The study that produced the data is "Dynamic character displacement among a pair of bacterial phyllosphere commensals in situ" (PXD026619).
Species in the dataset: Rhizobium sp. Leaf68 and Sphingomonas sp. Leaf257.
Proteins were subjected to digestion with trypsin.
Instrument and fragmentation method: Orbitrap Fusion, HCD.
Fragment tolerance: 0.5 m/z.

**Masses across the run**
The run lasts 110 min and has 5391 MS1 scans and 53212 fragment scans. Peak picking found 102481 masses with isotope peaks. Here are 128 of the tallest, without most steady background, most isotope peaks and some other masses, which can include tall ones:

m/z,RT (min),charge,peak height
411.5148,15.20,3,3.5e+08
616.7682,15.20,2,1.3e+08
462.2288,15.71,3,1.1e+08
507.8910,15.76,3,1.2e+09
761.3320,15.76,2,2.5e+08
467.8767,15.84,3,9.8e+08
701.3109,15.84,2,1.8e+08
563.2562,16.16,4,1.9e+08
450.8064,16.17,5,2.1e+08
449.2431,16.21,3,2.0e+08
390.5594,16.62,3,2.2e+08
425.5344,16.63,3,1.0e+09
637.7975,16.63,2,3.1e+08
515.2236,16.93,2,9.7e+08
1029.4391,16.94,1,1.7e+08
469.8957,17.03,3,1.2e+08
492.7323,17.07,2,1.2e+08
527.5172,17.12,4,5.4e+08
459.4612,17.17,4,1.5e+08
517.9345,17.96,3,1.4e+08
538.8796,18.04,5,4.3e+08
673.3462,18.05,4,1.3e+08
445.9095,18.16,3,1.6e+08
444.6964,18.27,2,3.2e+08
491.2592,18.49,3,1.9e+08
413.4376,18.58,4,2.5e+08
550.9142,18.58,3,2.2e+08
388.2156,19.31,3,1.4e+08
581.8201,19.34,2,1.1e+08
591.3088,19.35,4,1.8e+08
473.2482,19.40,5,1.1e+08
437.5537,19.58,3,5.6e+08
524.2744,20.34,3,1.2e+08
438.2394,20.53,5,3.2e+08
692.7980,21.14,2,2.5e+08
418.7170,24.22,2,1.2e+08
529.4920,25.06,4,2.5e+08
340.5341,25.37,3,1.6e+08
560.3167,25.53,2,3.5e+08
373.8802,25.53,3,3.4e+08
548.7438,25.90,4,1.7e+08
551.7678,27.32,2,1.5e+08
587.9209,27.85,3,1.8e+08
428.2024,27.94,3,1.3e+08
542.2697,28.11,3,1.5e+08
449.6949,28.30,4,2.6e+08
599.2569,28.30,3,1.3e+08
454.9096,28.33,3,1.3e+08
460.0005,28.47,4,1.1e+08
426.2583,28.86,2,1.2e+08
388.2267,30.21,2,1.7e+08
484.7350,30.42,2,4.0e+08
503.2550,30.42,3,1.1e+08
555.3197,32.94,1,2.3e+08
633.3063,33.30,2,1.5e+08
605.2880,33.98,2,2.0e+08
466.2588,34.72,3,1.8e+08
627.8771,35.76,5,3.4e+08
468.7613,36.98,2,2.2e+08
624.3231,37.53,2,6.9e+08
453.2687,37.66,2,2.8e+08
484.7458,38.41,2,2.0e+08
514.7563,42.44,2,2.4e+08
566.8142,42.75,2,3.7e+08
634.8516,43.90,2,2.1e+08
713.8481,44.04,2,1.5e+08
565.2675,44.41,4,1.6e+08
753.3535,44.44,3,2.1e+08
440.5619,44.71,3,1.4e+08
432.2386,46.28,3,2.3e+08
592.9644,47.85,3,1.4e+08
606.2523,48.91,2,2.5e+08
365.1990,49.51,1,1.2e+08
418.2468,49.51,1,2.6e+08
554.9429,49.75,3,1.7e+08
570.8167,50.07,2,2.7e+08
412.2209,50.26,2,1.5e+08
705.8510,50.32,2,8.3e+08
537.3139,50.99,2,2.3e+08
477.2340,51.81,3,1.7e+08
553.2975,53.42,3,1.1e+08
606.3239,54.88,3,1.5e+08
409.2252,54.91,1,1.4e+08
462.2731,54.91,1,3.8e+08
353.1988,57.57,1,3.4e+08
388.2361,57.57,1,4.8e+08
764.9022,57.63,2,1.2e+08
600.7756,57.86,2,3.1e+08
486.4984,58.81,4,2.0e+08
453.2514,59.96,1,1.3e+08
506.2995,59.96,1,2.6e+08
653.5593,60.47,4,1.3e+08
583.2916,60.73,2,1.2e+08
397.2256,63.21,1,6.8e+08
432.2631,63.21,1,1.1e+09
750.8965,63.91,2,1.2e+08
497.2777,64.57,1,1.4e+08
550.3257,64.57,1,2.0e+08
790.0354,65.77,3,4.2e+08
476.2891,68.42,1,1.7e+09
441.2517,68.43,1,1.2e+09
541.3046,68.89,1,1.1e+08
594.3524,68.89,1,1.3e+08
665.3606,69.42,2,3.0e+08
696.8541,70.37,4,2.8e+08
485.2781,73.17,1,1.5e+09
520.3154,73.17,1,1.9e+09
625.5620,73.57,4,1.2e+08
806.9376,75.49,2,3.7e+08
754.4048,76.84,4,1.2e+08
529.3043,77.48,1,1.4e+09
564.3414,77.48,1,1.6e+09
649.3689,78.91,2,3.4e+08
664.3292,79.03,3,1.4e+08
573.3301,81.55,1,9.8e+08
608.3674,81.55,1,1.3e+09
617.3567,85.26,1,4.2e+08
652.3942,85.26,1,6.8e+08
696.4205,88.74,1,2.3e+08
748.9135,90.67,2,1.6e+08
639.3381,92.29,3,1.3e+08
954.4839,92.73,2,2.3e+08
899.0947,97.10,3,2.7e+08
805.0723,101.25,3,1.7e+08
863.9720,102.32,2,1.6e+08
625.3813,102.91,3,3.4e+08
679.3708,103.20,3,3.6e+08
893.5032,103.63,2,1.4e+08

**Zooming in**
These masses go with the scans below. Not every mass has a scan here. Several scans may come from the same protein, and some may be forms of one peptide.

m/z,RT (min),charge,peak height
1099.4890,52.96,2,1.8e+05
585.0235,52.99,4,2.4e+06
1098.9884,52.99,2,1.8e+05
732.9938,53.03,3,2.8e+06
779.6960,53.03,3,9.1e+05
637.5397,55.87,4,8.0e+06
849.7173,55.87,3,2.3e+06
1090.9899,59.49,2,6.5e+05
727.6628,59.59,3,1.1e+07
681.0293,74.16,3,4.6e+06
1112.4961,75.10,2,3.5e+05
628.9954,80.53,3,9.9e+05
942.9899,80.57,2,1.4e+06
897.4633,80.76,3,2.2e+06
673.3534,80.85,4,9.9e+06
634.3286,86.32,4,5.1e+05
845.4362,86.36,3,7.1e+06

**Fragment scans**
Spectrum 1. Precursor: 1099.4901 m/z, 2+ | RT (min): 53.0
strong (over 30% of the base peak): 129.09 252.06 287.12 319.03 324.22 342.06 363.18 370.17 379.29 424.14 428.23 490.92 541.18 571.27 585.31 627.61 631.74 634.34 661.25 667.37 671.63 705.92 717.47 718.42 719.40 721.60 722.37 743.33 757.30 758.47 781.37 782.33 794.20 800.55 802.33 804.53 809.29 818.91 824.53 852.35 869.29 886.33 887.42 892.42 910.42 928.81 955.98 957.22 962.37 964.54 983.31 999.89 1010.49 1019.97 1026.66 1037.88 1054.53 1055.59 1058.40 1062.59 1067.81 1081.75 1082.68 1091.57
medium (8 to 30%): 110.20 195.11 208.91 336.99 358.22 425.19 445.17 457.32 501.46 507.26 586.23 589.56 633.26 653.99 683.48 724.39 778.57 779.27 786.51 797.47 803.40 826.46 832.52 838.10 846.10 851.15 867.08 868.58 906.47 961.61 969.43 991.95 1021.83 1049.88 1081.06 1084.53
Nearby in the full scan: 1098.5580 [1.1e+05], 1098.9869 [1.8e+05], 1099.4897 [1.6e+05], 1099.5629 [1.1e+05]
Proposed peptide: FGHNEGDEPGFTQPLM[Oxidation]YNK as its M+1 isotope
Est. probability: 0.99
Peak assignments:
mz,ion
757.30,b7
886.33,b8
781.37,y6
342.06,b3
129.09,y1-H2O
869.29,b8-NH3
571.27,y4
424.14,y3
585.31,b5
887.42,b8 iso1
782.33,y6 iso1
1010.49,y8
758.47,b7 iso1
983.31,b9
110.20,H immonium
778.57,y13++

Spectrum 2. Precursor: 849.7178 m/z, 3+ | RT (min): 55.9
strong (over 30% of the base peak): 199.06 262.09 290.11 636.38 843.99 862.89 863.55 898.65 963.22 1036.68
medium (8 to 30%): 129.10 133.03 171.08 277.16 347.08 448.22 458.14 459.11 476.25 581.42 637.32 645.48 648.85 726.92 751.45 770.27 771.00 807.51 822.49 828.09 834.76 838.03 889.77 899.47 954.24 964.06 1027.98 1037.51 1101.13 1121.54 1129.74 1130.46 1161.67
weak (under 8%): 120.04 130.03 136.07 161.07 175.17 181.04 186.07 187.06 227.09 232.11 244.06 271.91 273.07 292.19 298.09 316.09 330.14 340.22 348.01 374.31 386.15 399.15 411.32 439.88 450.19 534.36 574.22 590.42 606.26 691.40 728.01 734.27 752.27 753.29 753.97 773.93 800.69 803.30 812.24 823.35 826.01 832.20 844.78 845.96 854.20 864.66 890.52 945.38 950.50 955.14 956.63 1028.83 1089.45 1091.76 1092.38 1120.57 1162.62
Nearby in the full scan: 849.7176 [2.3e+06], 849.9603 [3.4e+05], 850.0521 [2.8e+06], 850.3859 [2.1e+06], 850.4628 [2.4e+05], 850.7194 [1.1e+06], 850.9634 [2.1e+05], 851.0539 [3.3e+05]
Proposed peptide: C[Carbamidomethyl]EGEFEAGQSYKPNKADWFAGR
Est. probability: 0.99
Peak assignments:
mz,ion
1036.68,y18++
898.65,y16++
963.22,y17++
843.99,prec-H2O+++
862.89,y15++
262.09,a2
290.11,b2
636.38,y5
347.08,b3
476.25,b4
581.42,y10++
1129.74,y20++
645.48,y11++
133.03,a1
1161.67,y10
822.49,y7
770.27,y13++
1101.13,y19++
637.32,y5 iso1
751.45,y6
834.76,y14++
954.24,y17-H2O++
458.14,b4-H2O
448.22,a4
726.92,y12++
175.17,y1
120.04,F immonium
232.11,y2
1162.62,y10 iso1
950.50,y8
136.07,Y immonium
956.63,b17++

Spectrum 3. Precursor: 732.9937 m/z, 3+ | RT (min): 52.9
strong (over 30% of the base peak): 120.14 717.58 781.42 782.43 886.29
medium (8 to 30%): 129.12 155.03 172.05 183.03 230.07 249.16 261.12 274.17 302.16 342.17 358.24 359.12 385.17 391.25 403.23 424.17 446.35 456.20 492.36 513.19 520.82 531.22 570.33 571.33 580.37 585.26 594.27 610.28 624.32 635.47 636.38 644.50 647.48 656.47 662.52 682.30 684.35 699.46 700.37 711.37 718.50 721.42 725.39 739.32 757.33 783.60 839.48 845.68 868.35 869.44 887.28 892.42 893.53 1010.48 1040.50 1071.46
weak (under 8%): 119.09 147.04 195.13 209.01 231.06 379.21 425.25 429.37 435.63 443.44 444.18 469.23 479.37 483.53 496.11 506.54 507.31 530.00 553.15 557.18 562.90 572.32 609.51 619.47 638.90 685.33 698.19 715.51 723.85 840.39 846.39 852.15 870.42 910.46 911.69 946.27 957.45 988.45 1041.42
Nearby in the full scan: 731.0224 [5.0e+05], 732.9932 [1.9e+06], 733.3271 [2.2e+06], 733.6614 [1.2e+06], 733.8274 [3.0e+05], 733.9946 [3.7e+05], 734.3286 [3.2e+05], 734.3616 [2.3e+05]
Proposed peptide: FGHNEGDEPGFTQPLM[Oxidation]YNK
Est. probability: 0.99
Peak assignments:
mz,ion
781.42,y6
120.14,F immonium
886.29,b8
782.43,y6 iso1
391.25,y6++
757.33,b7 or b14++
571.33,y4
520.82,b10++
1040.50,b10
594.27,b11++
887.28,b8 iso1
656.47,y11++
492.36,b9++
424.17,y3
129.12,y1-H2O
739.32,b7-H2O
624.32,b6-H2O
456.20,b4
892.42,y7-NH3
261.12,y2
342.17,b3
868.35,b8-H2O
1010.48,y8
684.35,y5
585.26,b5
147.04,y1
379.21,b7++
425.25,y3 iso1
572.32,y4 iso1
1041.42,b10 iso1
685.33,y5 iso1

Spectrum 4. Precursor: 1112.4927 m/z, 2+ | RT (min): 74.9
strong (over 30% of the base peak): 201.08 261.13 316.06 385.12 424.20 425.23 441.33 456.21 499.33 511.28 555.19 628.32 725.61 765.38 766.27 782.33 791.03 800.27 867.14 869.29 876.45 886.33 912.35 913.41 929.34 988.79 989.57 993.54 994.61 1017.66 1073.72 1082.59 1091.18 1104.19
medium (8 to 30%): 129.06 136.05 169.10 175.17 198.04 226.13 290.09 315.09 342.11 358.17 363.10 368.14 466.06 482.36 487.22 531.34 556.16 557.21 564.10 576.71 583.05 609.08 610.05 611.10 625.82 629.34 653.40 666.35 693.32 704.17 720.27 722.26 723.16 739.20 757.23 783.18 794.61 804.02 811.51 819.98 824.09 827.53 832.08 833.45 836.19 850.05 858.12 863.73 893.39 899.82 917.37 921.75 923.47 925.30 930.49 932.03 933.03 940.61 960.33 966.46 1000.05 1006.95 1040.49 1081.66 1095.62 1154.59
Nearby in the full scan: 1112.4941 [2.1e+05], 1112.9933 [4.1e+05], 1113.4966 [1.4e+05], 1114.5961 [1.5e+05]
Proposed peptide: [Carbamyl]-FGHNEGDEPGFTQPLMYNK
Est. probability: 0.85
Peak assignments:
mz,ion
765.38,y6
424.20,y3
929.34,b8
628.32,b5
1017.66,y18++
994.61,y8
555.19,y4
261.13,y2
385.12,b3
782.33,b7-H2O
499.33,b4
800.27,b7
766.27,y6 iso1
930.49,b8 iso1
893.39,y7
129.06,y1-H2O
136.05,Y immonium
629.34,b5 iso1

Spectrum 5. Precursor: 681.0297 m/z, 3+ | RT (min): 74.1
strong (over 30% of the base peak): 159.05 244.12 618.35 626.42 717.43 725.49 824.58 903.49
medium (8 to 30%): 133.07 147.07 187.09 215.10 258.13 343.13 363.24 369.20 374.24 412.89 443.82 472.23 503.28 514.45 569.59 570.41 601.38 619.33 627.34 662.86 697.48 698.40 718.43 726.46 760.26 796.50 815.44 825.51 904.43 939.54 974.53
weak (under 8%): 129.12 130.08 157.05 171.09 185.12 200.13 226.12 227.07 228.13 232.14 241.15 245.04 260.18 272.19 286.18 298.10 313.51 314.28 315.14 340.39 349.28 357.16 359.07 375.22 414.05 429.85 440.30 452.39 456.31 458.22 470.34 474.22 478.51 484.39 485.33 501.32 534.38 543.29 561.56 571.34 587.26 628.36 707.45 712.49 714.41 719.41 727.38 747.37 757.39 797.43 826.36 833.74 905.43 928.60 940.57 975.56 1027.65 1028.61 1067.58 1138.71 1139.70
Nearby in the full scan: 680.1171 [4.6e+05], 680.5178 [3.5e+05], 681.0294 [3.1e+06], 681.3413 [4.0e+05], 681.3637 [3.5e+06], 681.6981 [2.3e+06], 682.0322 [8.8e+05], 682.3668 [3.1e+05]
Proposed peptide: RLVAEGVVDQAWVDENIK
Est. probability: 0.99
Peak assignments:
mz,ion
725.49,b7
717.43,y6
903.49,y7
626.42,b6
618.35,y5
159.05,W immonium
824.58,b8
726.46,b7 iso1
697.48,a7
904.43,y7 iso1
939.54,b9
974.53,y8
363.24,b7++
825.51,b8 iso1
718.43,y6 iso1
503.28,y4
627.34,b6 iso1
412.89,b8++
662.86,b12++
619.33,y5 iso1
796.50,a8
147.07,y1
369.20,b3
374.24,y3
440.30,b4
1138.71,b11
940.57,b9 iso1
485.33,y4-H2O
975.56,y8 iso1
260.18,y2
712.49,b13++
1067.58,b10
470.34,b9++
534.38,b10++
1139.70,b11 iso1
707.45,b7-H2O

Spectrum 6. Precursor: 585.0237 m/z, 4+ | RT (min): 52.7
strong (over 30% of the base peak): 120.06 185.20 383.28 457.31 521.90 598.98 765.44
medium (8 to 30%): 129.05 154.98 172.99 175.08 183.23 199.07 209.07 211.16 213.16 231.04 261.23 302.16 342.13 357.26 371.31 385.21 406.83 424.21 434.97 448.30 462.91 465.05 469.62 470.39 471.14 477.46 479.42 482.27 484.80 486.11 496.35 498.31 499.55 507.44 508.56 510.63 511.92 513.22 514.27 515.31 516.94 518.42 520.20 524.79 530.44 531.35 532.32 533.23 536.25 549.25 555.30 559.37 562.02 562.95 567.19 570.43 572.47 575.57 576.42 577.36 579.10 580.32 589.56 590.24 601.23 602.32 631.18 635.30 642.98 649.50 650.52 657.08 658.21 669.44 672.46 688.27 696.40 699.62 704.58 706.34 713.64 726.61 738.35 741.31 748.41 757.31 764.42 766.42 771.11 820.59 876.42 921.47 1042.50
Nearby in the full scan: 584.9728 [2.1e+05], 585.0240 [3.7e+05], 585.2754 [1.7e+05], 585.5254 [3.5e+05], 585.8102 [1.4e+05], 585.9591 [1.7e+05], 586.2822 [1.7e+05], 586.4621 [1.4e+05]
Relative to scan 4, the neutral mass is about 113.09 Da heavier. The peaks in common include scan 4's y2, y3, y4 and y6. Shifted by that mass: scan 4's b3 to 498.31 (b4 here), b5 to 741.31 (b6 here), b8 to 1042.50 (b9 here).
Proposed peptide: RFGHNEGDEPGFTQPLMYNK
Est. probability: 0.99
Peak assignments:
mz,ion
598.98,b11++
521.90,b9++
765.44,y6
457.31,b8++
120.06,F immonium
383.28,y6++
555.30,y4
498.31,b4
570.43,b10++
766.42,y6 iso1
1042.50,b9
261.23,y2
672.46,b12++
741.31,b6
424.21,y3

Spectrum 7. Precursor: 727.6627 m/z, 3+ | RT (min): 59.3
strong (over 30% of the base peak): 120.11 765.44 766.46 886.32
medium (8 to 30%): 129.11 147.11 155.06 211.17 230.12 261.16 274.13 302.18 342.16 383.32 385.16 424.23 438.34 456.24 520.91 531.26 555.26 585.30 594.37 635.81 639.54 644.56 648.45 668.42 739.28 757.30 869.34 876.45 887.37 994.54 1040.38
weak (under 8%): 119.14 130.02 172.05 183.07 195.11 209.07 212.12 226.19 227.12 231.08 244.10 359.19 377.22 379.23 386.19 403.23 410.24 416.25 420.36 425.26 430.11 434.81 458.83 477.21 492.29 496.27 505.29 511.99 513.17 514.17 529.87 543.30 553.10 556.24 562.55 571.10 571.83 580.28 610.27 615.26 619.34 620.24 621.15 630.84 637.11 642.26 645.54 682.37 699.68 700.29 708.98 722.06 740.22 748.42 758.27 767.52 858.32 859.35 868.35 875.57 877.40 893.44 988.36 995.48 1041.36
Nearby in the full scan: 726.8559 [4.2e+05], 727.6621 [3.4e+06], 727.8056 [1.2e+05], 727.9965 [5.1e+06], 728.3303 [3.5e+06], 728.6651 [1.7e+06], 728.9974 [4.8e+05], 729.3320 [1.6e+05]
Relative to scan 3, this peptide measures about 15.99 Da lighter. Shared peaks include that scan's b8, b9++, b10, b10++, b11++, y1, y2 and y3. Shifted by that mass, divided by the ion's charge: that scan's y4 to 555.26, y5 to 668.42, y6 to 765.44, y6++ to 383.32, y8 to 994.54.
Proposed peptide: FGHNEGDEPGFTQPLMYNK
Est. probability: 0.99
Peak assignments:
mz,ion
765.44,y6
120.11,F immonium
886.32,b8
766.46,y6 iso1
424.23,y3
555.26,y4
648.45,y11++
261.16,y2
757.30,b7
342.16,b3
383.32,y6++
994.54,y8
876.45,y7-NH3
1040.38,b10
129.11,y1-H2O
585.30,b5 or b11-H2O++
520.91,b10++
456.24,b4
887.37,b8 iso1
594.37,b11++
635.81,b12-H2O++
739.28,b7-H2O
639.54,y11-H2O++
869.34,b8-NH3
668.42,y5
147.11,y1
868.35,b8-H2O
877.40,y7-NH3 iso1
425.26,y3 iso1
492.29,b9++
995.48,y8 iso1
244.10,y2-NH3
758.27,b7 iso1
1041.36,b10 iso1
740.22,b7-H2O iso1
642.26,b6
893.44,y7
556.24,y4 iso1

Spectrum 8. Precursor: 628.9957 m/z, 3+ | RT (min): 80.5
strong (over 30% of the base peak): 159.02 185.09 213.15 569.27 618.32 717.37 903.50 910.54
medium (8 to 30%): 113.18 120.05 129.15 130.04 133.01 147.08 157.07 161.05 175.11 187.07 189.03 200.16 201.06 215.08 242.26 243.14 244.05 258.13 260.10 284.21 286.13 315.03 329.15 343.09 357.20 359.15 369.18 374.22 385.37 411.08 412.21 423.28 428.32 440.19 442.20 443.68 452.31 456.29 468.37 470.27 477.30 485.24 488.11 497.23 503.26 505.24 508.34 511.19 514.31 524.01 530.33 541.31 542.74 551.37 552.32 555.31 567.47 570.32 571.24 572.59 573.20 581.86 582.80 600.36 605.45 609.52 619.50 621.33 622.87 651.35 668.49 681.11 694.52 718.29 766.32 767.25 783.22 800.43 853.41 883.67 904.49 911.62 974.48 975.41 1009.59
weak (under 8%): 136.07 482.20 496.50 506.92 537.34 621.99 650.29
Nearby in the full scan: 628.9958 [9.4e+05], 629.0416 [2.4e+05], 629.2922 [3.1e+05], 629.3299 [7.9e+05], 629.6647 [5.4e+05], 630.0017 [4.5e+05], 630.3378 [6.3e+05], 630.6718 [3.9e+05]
Relative to scan 5, the neutral mass is about 156.10 Da lighter. The peaks in common include scan 5's y1, y2, y3, y4, y5, y6, y7 and y8. Moved by the same mass, divided by the ion's charge: that scan's b3 to 213.15 (b2 here), b4 to 284.21 (b3 here), b6 to 470.27 (b5 here), b7 to 569.27 (b6 here), b10++ to 456.29 (b9++ here).
Proposed peptide: LVAEGVVDQAWVDENIK
Est. probability: 0.99
Peak assignments:
mz,ion
717.37,y6
159.02,W immonium
618.32,y5
903.50,y7
185.09,a2
569.27,b6
213.15,b2
718.29,y6 iso1
503.26,y4
974.48,y8
147.08,y1
130.04,y1-NH3
619.50,y5 iso1
357.20,y3-NH3
975.41,y8 iso1
456.29,b9++
570.32,b6 iso1
904.49,y7 iso1
470.27,b5
260.10,y2
485.24,y4-H2O
374.22,y3
284.21,b3
609.52,y10++

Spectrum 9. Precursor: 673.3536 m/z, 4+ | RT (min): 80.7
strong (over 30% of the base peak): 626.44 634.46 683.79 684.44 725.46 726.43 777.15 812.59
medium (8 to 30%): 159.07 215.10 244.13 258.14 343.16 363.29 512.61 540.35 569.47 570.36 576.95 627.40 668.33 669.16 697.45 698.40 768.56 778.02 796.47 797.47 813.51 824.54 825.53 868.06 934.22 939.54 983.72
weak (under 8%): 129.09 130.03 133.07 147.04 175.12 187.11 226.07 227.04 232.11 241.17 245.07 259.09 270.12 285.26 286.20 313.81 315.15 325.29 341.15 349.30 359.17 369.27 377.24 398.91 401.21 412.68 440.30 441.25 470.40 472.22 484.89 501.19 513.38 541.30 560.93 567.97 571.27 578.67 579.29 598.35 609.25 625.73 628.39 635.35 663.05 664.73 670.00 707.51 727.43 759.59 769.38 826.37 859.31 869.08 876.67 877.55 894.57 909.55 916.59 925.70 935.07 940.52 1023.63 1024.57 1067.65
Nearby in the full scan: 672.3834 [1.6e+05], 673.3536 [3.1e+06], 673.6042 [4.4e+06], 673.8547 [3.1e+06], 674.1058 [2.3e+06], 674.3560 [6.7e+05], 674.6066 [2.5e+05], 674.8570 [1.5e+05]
Compared with scan 5, the neutral mass is about 649.32 Da heavier. The peaks in common include scan 5's b3, b4, b6, b7, b7++, b8, b9 and b10. Shifted by that mass: that scan's y1 to 796.47 (y6 here), y2 to 909.55 (y7 here), y3 to 1023.63 (y8 here).
Proposed peptide: RLVAEGVVDQAWVDENIKQYTTR
Est. probability: 0.99
Peak assignments:
mz,ion
777.15,y12++
725.46,b7
626.44,b6
812.59,y13++
683.79,y11++
634.46,y10++
726.43,b7 iso1
934.22,y15++
824.54,b8
796.47,y6
697.45,a7
569.47,b5
576.95,y9++
159.07,W immonium
258.14,y2-H2O
627.40,b6 iso1
668.33,y5
363.29,b7++
939.54,b9
570.36,b5 iso1
983.72,y16++
825.53,b8 iso1
797.47,y6 iso1
669.16,y5 iso1
540.35,y4
369.27,b3
440.30,b4
1023.63,y8
377.24,y3
940.52,b9 iso1
909.55,y7
1024.57,y8 iso1
175.12,y1
441.25,b4 iso1
1067.65,b10

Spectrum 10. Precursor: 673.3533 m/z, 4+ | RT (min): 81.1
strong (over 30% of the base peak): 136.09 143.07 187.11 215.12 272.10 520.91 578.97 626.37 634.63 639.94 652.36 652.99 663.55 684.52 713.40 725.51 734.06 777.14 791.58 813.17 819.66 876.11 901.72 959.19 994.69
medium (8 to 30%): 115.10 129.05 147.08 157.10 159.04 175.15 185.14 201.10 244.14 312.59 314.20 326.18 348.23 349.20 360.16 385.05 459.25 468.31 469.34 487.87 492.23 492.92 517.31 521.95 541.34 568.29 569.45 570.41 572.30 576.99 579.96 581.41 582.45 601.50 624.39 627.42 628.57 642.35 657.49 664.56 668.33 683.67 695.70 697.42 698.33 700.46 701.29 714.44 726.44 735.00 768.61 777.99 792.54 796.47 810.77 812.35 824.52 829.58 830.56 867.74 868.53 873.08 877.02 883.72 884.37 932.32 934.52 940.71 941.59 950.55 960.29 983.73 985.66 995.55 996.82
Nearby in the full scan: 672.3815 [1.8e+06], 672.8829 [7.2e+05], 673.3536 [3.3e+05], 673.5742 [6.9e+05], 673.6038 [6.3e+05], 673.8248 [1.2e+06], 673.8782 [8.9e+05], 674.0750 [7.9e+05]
Same precursor as scan 9 and at about the same time. Shared peaks include scan 9's b7, b8, y1, y5, y6, y12++, y13++ and y16++.
Proposed peptide: RLVAEGVVDQAWVDENIKQYTTR
Est. probability: 0.99
Peak assignments:
mz,ion
777.14,y12++
725.51,b7
626.37,b6
136.09,Y immonium
726.44,b7 iso1
796.47,y6
569.45,b5
627.42,b6 iso1
812.35,y13++
157.10,y1-H2O
824.52,b8
159.04,W immonium
668.33,y5
175.15,y1
129.05,a1
185.14,b3++
983.73,y16++

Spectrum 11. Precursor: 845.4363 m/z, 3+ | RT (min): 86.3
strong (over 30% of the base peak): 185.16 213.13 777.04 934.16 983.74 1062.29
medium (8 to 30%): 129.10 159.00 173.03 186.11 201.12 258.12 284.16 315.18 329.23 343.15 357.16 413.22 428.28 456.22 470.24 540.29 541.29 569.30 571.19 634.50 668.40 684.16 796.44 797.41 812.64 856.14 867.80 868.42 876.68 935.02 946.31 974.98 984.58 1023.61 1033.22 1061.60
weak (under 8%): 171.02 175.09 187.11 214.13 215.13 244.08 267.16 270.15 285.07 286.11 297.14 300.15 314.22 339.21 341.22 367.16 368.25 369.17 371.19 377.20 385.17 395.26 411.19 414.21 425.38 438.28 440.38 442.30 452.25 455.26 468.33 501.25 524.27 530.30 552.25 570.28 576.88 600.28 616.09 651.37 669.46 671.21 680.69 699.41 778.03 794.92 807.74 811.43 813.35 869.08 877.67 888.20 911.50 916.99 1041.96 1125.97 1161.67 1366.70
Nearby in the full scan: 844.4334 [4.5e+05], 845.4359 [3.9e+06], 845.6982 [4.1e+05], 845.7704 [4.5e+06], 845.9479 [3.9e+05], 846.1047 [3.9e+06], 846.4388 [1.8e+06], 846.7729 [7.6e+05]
Compared with scan 10, this peptide measures about 156.10 Da lighter. Shared peaks include that scan's y1, y6, y12++, y13++ and y16++. Moved by the same mass: that scan's b5 to 413.22 (b4 here), b6 to 470.24 (b5 here), b7 to 569.30 (b6 here).
Proposed peptide: LVAEGVVDQAWVDENIKQYTTR
Est. probability: 0.99
Peak assignments:
mz,ion
983.74,y16++
185.16,a2
213.13,b2
934.16,y15++ or b17++
777.04,y12++
1061.60,y18++
812.64,y13++
876.68,y14++
284.16,b3
668.40,b7 or y5
258.12,y2-H2O
796.44,y6
684.16,y11++
541.29,a6
540.29,y4
470.24,b5
1033.22,y17++
456.22,b9++ or y11+++
634.50,b12++ or y10++
413.22,b4
1023.61,y8
159.00,W immonium
569.30,b6
974.98,y16-NH3++ or y16-H2O++
797.41,y6 iso1
1161.67,y20++
1125.97,y19++
175.09,y1
377.20,y3
442.30,a5
452.25,b5-H2O
570.28,b6 iso1
455.26,y7++
1366.70,y11
911.50,b9
395.26,b4-H2O

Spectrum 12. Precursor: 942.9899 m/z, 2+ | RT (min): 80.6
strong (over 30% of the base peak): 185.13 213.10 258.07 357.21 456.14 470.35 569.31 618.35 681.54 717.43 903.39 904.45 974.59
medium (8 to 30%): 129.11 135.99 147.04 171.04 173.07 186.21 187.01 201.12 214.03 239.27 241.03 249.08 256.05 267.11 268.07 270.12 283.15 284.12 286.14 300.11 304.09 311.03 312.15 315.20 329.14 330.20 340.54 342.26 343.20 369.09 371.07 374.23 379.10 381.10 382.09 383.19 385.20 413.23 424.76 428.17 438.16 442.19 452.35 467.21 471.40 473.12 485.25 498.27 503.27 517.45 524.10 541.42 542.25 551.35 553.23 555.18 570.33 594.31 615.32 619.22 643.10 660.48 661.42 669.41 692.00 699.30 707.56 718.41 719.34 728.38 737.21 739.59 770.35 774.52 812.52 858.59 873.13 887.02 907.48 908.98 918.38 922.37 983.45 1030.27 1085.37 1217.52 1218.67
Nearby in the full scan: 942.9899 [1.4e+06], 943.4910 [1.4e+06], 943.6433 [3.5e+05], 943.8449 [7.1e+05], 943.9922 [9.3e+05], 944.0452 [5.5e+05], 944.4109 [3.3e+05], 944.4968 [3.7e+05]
Same neutral mass as scan 8, in a different charge state and at about the same time. Recurring here: scan 8's b6, y1, y3, y4, y5, y6, y7 and y8.
Proposed peptide: LVAEGVVDQAWVDENIK
Est. probability: 0.99
Peak assignments:
mz,ion
213.10,b2
185.13,a2
618.35,y5
357.21,y3-NH3
470.35,b5
717.43,y6
974.59,y8
569.31,b6
903.39,y7
284.12,b3
442.19,a5
385.20,a4
541.42,a6
503.27,y4
374.23,y3
129.11,y1-H2O
619.22,y5 iso1
413.23,b4
452.35,b5-H2O
485.25,y4-H2O
1217.52,y10
551.35,b6-H2O
256.05,a3
147.04,y1
1218.67,y10 iso1
471.40,b5 iso1

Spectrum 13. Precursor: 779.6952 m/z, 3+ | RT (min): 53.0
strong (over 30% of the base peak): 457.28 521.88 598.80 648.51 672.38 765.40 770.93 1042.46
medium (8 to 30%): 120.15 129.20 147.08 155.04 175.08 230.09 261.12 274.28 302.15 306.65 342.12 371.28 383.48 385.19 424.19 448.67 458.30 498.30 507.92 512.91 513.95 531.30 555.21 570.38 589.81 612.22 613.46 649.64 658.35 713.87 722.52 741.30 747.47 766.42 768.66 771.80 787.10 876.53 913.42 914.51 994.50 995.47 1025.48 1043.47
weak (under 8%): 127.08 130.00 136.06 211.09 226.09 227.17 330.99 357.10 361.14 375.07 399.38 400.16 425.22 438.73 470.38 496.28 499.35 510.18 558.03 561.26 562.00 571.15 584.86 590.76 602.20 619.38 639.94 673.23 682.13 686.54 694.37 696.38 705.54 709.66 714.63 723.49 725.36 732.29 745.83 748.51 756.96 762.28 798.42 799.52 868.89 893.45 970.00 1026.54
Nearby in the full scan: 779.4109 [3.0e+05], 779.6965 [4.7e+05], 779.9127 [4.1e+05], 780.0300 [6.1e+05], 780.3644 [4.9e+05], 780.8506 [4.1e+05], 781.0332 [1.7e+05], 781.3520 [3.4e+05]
Same neutral mass as scan 6, in a different charge state and at about the same time. The peaks in common include scan 6's b9++, b10++, b11++, b12++, y2, y3, y4 and y6.
Proposed peptide: RFGHNEGDEPGFTQPLMYNK
Est. probability: 0.99
Peak assignments:
mz,ion
457.28,b8++
765.40,y6
1042.46,b9
648.51,y11++
598.80,b11++
521.88,b9++
672.38,b12++
913.42,b8
713.87,b13-H2O++
371.28,b6++
555.21,y4
766.42,y6 iso1
498.30,b4
424.19,y3
306.65,b5++
261.12,y2
994.50,y8
570.38,b10++
787.10,b14++
1043.47,b9 iso1
129.20,a1 or y1-H2O
612.22,b5
147.08,y1
120.15,F immonium
589.81,b11-H2O++
741.30,b6
914.51,b8 iso1
995.47,y8 iso1
893.45,y7
798.42,b7
499.35,b4 iso1
361.14,b3
425.22,y3 iso1
136.06,Y immonium

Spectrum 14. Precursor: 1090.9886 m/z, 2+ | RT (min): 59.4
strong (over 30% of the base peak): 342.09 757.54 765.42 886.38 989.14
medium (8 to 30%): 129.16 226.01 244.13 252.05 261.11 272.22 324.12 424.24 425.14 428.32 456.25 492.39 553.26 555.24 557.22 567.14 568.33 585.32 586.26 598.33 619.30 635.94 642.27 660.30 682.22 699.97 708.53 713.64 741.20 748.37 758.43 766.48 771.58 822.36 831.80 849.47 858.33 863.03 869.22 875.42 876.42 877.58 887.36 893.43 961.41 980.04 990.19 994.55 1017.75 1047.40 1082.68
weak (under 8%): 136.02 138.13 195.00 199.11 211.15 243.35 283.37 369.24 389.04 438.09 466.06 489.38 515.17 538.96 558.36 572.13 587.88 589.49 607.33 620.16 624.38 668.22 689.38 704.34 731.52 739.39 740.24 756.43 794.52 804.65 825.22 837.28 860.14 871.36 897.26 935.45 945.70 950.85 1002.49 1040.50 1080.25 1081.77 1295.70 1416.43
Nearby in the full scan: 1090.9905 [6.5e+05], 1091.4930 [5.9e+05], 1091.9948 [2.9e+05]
The same neutral mass as scan 7, in a different charge state and at about the same time. The peaks in common include scan 7's b10, y2, y3, y4, y5, y6, y7 and y8.
Proposed peptide: FGHNEGDEPGFTQPLMYNK
Est. probability: 0.99
Peak assignments:
mz,ion
765.42,y6
342.09,b3
886.38,b8
989.14,y17++
757.54,b14++
261.11,y2
585.32,b5
424.24,y3
555.24,y4
766.48,y6 iso1
456.25,b4
642.27,b6
858.33,a8
994.55,y8
887.36,b8 iso1
748.37,y6-NH3
324.12,b3-H2O
129.16,y1-H2O
876.42,y7-NH3
893.43,y7
875.42,y7-H2O
244.13,y2-NH3
586.26,b5 iso1
492.39,b9++
428.32,a4
557.22,a5
739.39,b7-H2O
668.22,y5
1295.70,y11
136.02,Y immonium
624.38,b6-H2O
1040.50,b10

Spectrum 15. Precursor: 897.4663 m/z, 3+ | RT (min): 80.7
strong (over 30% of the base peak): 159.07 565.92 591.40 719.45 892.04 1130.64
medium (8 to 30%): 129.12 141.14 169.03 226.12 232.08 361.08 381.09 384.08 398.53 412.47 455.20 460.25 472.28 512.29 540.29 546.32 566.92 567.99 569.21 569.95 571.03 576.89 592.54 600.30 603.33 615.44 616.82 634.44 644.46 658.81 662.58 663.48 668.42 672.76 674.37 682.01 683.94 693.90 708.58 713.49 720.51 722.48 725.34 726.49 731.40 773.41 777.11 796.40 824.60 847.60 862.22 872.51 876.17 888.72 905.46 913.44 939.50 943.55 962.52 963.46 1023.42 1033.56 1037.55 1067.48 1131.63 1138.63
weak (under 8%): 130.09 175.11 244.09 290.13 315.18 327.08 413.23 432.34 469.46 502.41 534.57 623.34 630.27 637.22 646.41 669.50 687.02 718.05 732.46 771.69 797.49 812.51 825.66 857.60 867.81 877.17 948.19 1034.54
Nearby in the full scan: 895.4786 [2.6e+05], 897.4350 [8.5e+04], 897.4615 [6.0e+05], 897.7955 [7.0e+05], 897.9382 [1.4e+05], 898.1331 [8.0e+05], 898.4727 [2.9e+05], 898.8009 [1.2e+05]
Same neutral mass as scan 10, at another charge and at about the same time. Recurring here: scan 10's b7, b8, y1, y5, y6, y12++ and y13++.
Proposed peptide: RLVAEGVVDQAWVDENIKQYTTR
Est. probability: 0.99
Peak assignments:
mz,ion
159.07,W immonium
668.42,y5
796.40,y6
540.29,y4
725.34,b7
569.95,b11++
129.12,a1
777.11,y12++
1138.63,b11
824.60,b8
939.50,b9
683.94,y11++
634.44,y10++
726.49,b7 iso1
1023.42,y8
948.19,b17++
669.50,y5 iso1
175.11,y1
825.66,b8 iso1
534.57,b10++
812.51,y13++
797.49,y6 iso1

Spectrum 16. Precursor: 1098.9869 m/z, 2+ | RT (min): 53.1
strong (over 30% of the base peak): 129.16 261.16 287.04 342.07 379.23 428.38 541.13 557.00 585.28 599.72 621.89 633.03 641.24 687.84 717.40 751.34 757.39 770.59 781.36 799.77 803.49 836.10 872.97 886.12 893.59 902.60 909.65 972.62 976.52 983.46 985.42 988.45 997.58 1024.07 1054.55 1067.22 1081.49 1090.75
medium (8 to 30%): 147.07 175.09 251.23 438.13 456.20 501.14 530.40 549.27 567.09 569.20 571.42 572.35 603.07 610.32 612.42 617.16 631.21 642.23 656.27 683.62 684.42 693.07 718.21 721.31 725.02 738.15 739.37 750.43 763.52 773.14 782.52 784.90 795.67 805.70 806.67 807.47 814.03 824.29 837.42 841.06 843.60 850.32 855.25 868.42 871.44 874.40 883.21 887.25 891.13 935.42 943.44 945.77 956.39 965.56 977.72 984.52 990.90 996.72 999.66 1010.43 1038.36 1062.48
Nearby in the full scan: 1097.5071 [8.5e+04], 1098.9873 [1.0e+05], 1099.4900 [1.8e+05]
The same neutral mass as scan 3, at another charge and at about the same time. Shared peaks include scan 3's b3, b4, b5, y1, y2, y4, y6 and y8.
Proposed peptide: FGHNEGDEPGFTQPLM[Oxidation]YNK
Est. probability: 0.99
Peak assignments:
mz,ion
781.36,y6
757.39,b7
342.07,b3
585.28,b5
261.16,y2
983.46,b9
129.16,y1-H2O
909.65,y7
438.13,b4-H2O
739.37,b7-H2O
147.07,y1
456.20,b4
868.42,b8-H2O
571.42,y4
567.09,b5-H2O
782.52,y6 iso1
871.44,y15++
984.52,b9 iso1
1010.43,y8

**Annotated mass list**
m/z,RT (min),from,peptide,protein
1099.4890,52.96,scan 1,FGHNEGDEPGFTQPLM[Oxidation]YNK as its M+1 isotope,2-oxoglutarate dehydrogenase E1 component (A0ABU5LM14)
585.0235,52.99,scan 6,RFGHNEGDEPGFTQPLMYNK,2-oxoglutarate dehydrogenase E1 component (A0ABU5LM14)
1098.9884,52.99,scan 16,FGHNEGDEPGFTQPLM[Oxidation]YNK,2-oxoglutarate dehydrogenase E1 component (A0ABU5LM14)
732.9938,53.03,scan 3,FGHNEGDEPGFTQPLM[Oxidation]YNK,2-oxoglutarate dehydrogenase E1 component (A0ABU5LM14)
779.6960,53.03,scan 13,RFGHNEGDEPGFTQPLMYNK,2-oxoglutarate dehydrogenase E1 component (A0ABU5LM14)
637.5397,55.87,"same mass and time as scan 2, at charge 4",C[Carbamidomethyl]EGEFEAGQSYKPNKADWFAGR,2-oxoglutarate dehydrogenase E1 component (A0ABU5LM14)
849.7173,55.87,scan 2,C[Carbamidomethyl]EGEFEAGQSYKPNKADWFAGR,2-oxoglutarate dehydrogenase E1 component (A0ABU5LM14)
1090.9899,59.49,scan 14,FGHNEGDEPGFTQPLMYNK,2-oxoglutarate dehydrogenase E1 component (A0ABU5LM14)
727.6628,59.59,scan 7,FGHNEGDEPGFTQPLMYNK,2-oxoglutarate dehydrogenase E1 component (A0ABU5LM14)
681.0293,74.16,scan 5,RLVAEGVVDQAWVDENIK,2-oxoglutarate dehydrogenase E1 component (A0ABU5LM14)
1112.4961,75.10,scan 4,[Carbamyl]-FGHNEGDEPGFTQPLMYNK,2-oxoglutarate dehydrogenase E1 component (A0ABU5LM14)
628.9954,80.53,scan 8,LVAEGVVDQAWVDENIK,2-oxoglutarate dehydrogenase E1 component (A0ABU5LM14)
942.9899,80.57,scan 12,LVAEGVVDQAWVDENIK,2-oxoglutarate dehydrogenase E1 component (A0ABU5LM14)
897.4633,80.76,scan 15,RLVAEGVVDQAWVDENIKQYTTR,2-oxoglutarate dehydrogenase E1 component (A0ABU5LM14)
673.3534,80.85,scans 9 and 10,RLVAEGVVDQAWVDENIKQYTTR,2-oxoglutarate dehydrogenase E1 component (A0ABU5LM14)
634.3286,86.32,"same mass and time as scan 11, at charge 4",LVAEGVVDQAWVDENIKQYTTR,2-oxoglutarate dehydrogenase E1 component (A0ABU5LM14)
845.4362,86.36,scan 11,LVAEGVVDQAWVDENIKQYTTR,2-oxoglutarate dehydrogenase E1 component (A0ABU5LM14)

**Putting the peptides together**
- Scans 1, 2, 3, 4, 5, 6, 7, 8, 9, 10, 11, 12, 13, 14, 15 and 16: 7 peptides of 2-oxoglutarate dehydrogenase E1 component (N4G62_02840, A0ABU5LM14, Sphingomonas sanguinis). These scans cover residues 482-501 and 515-559 of its 992 residues.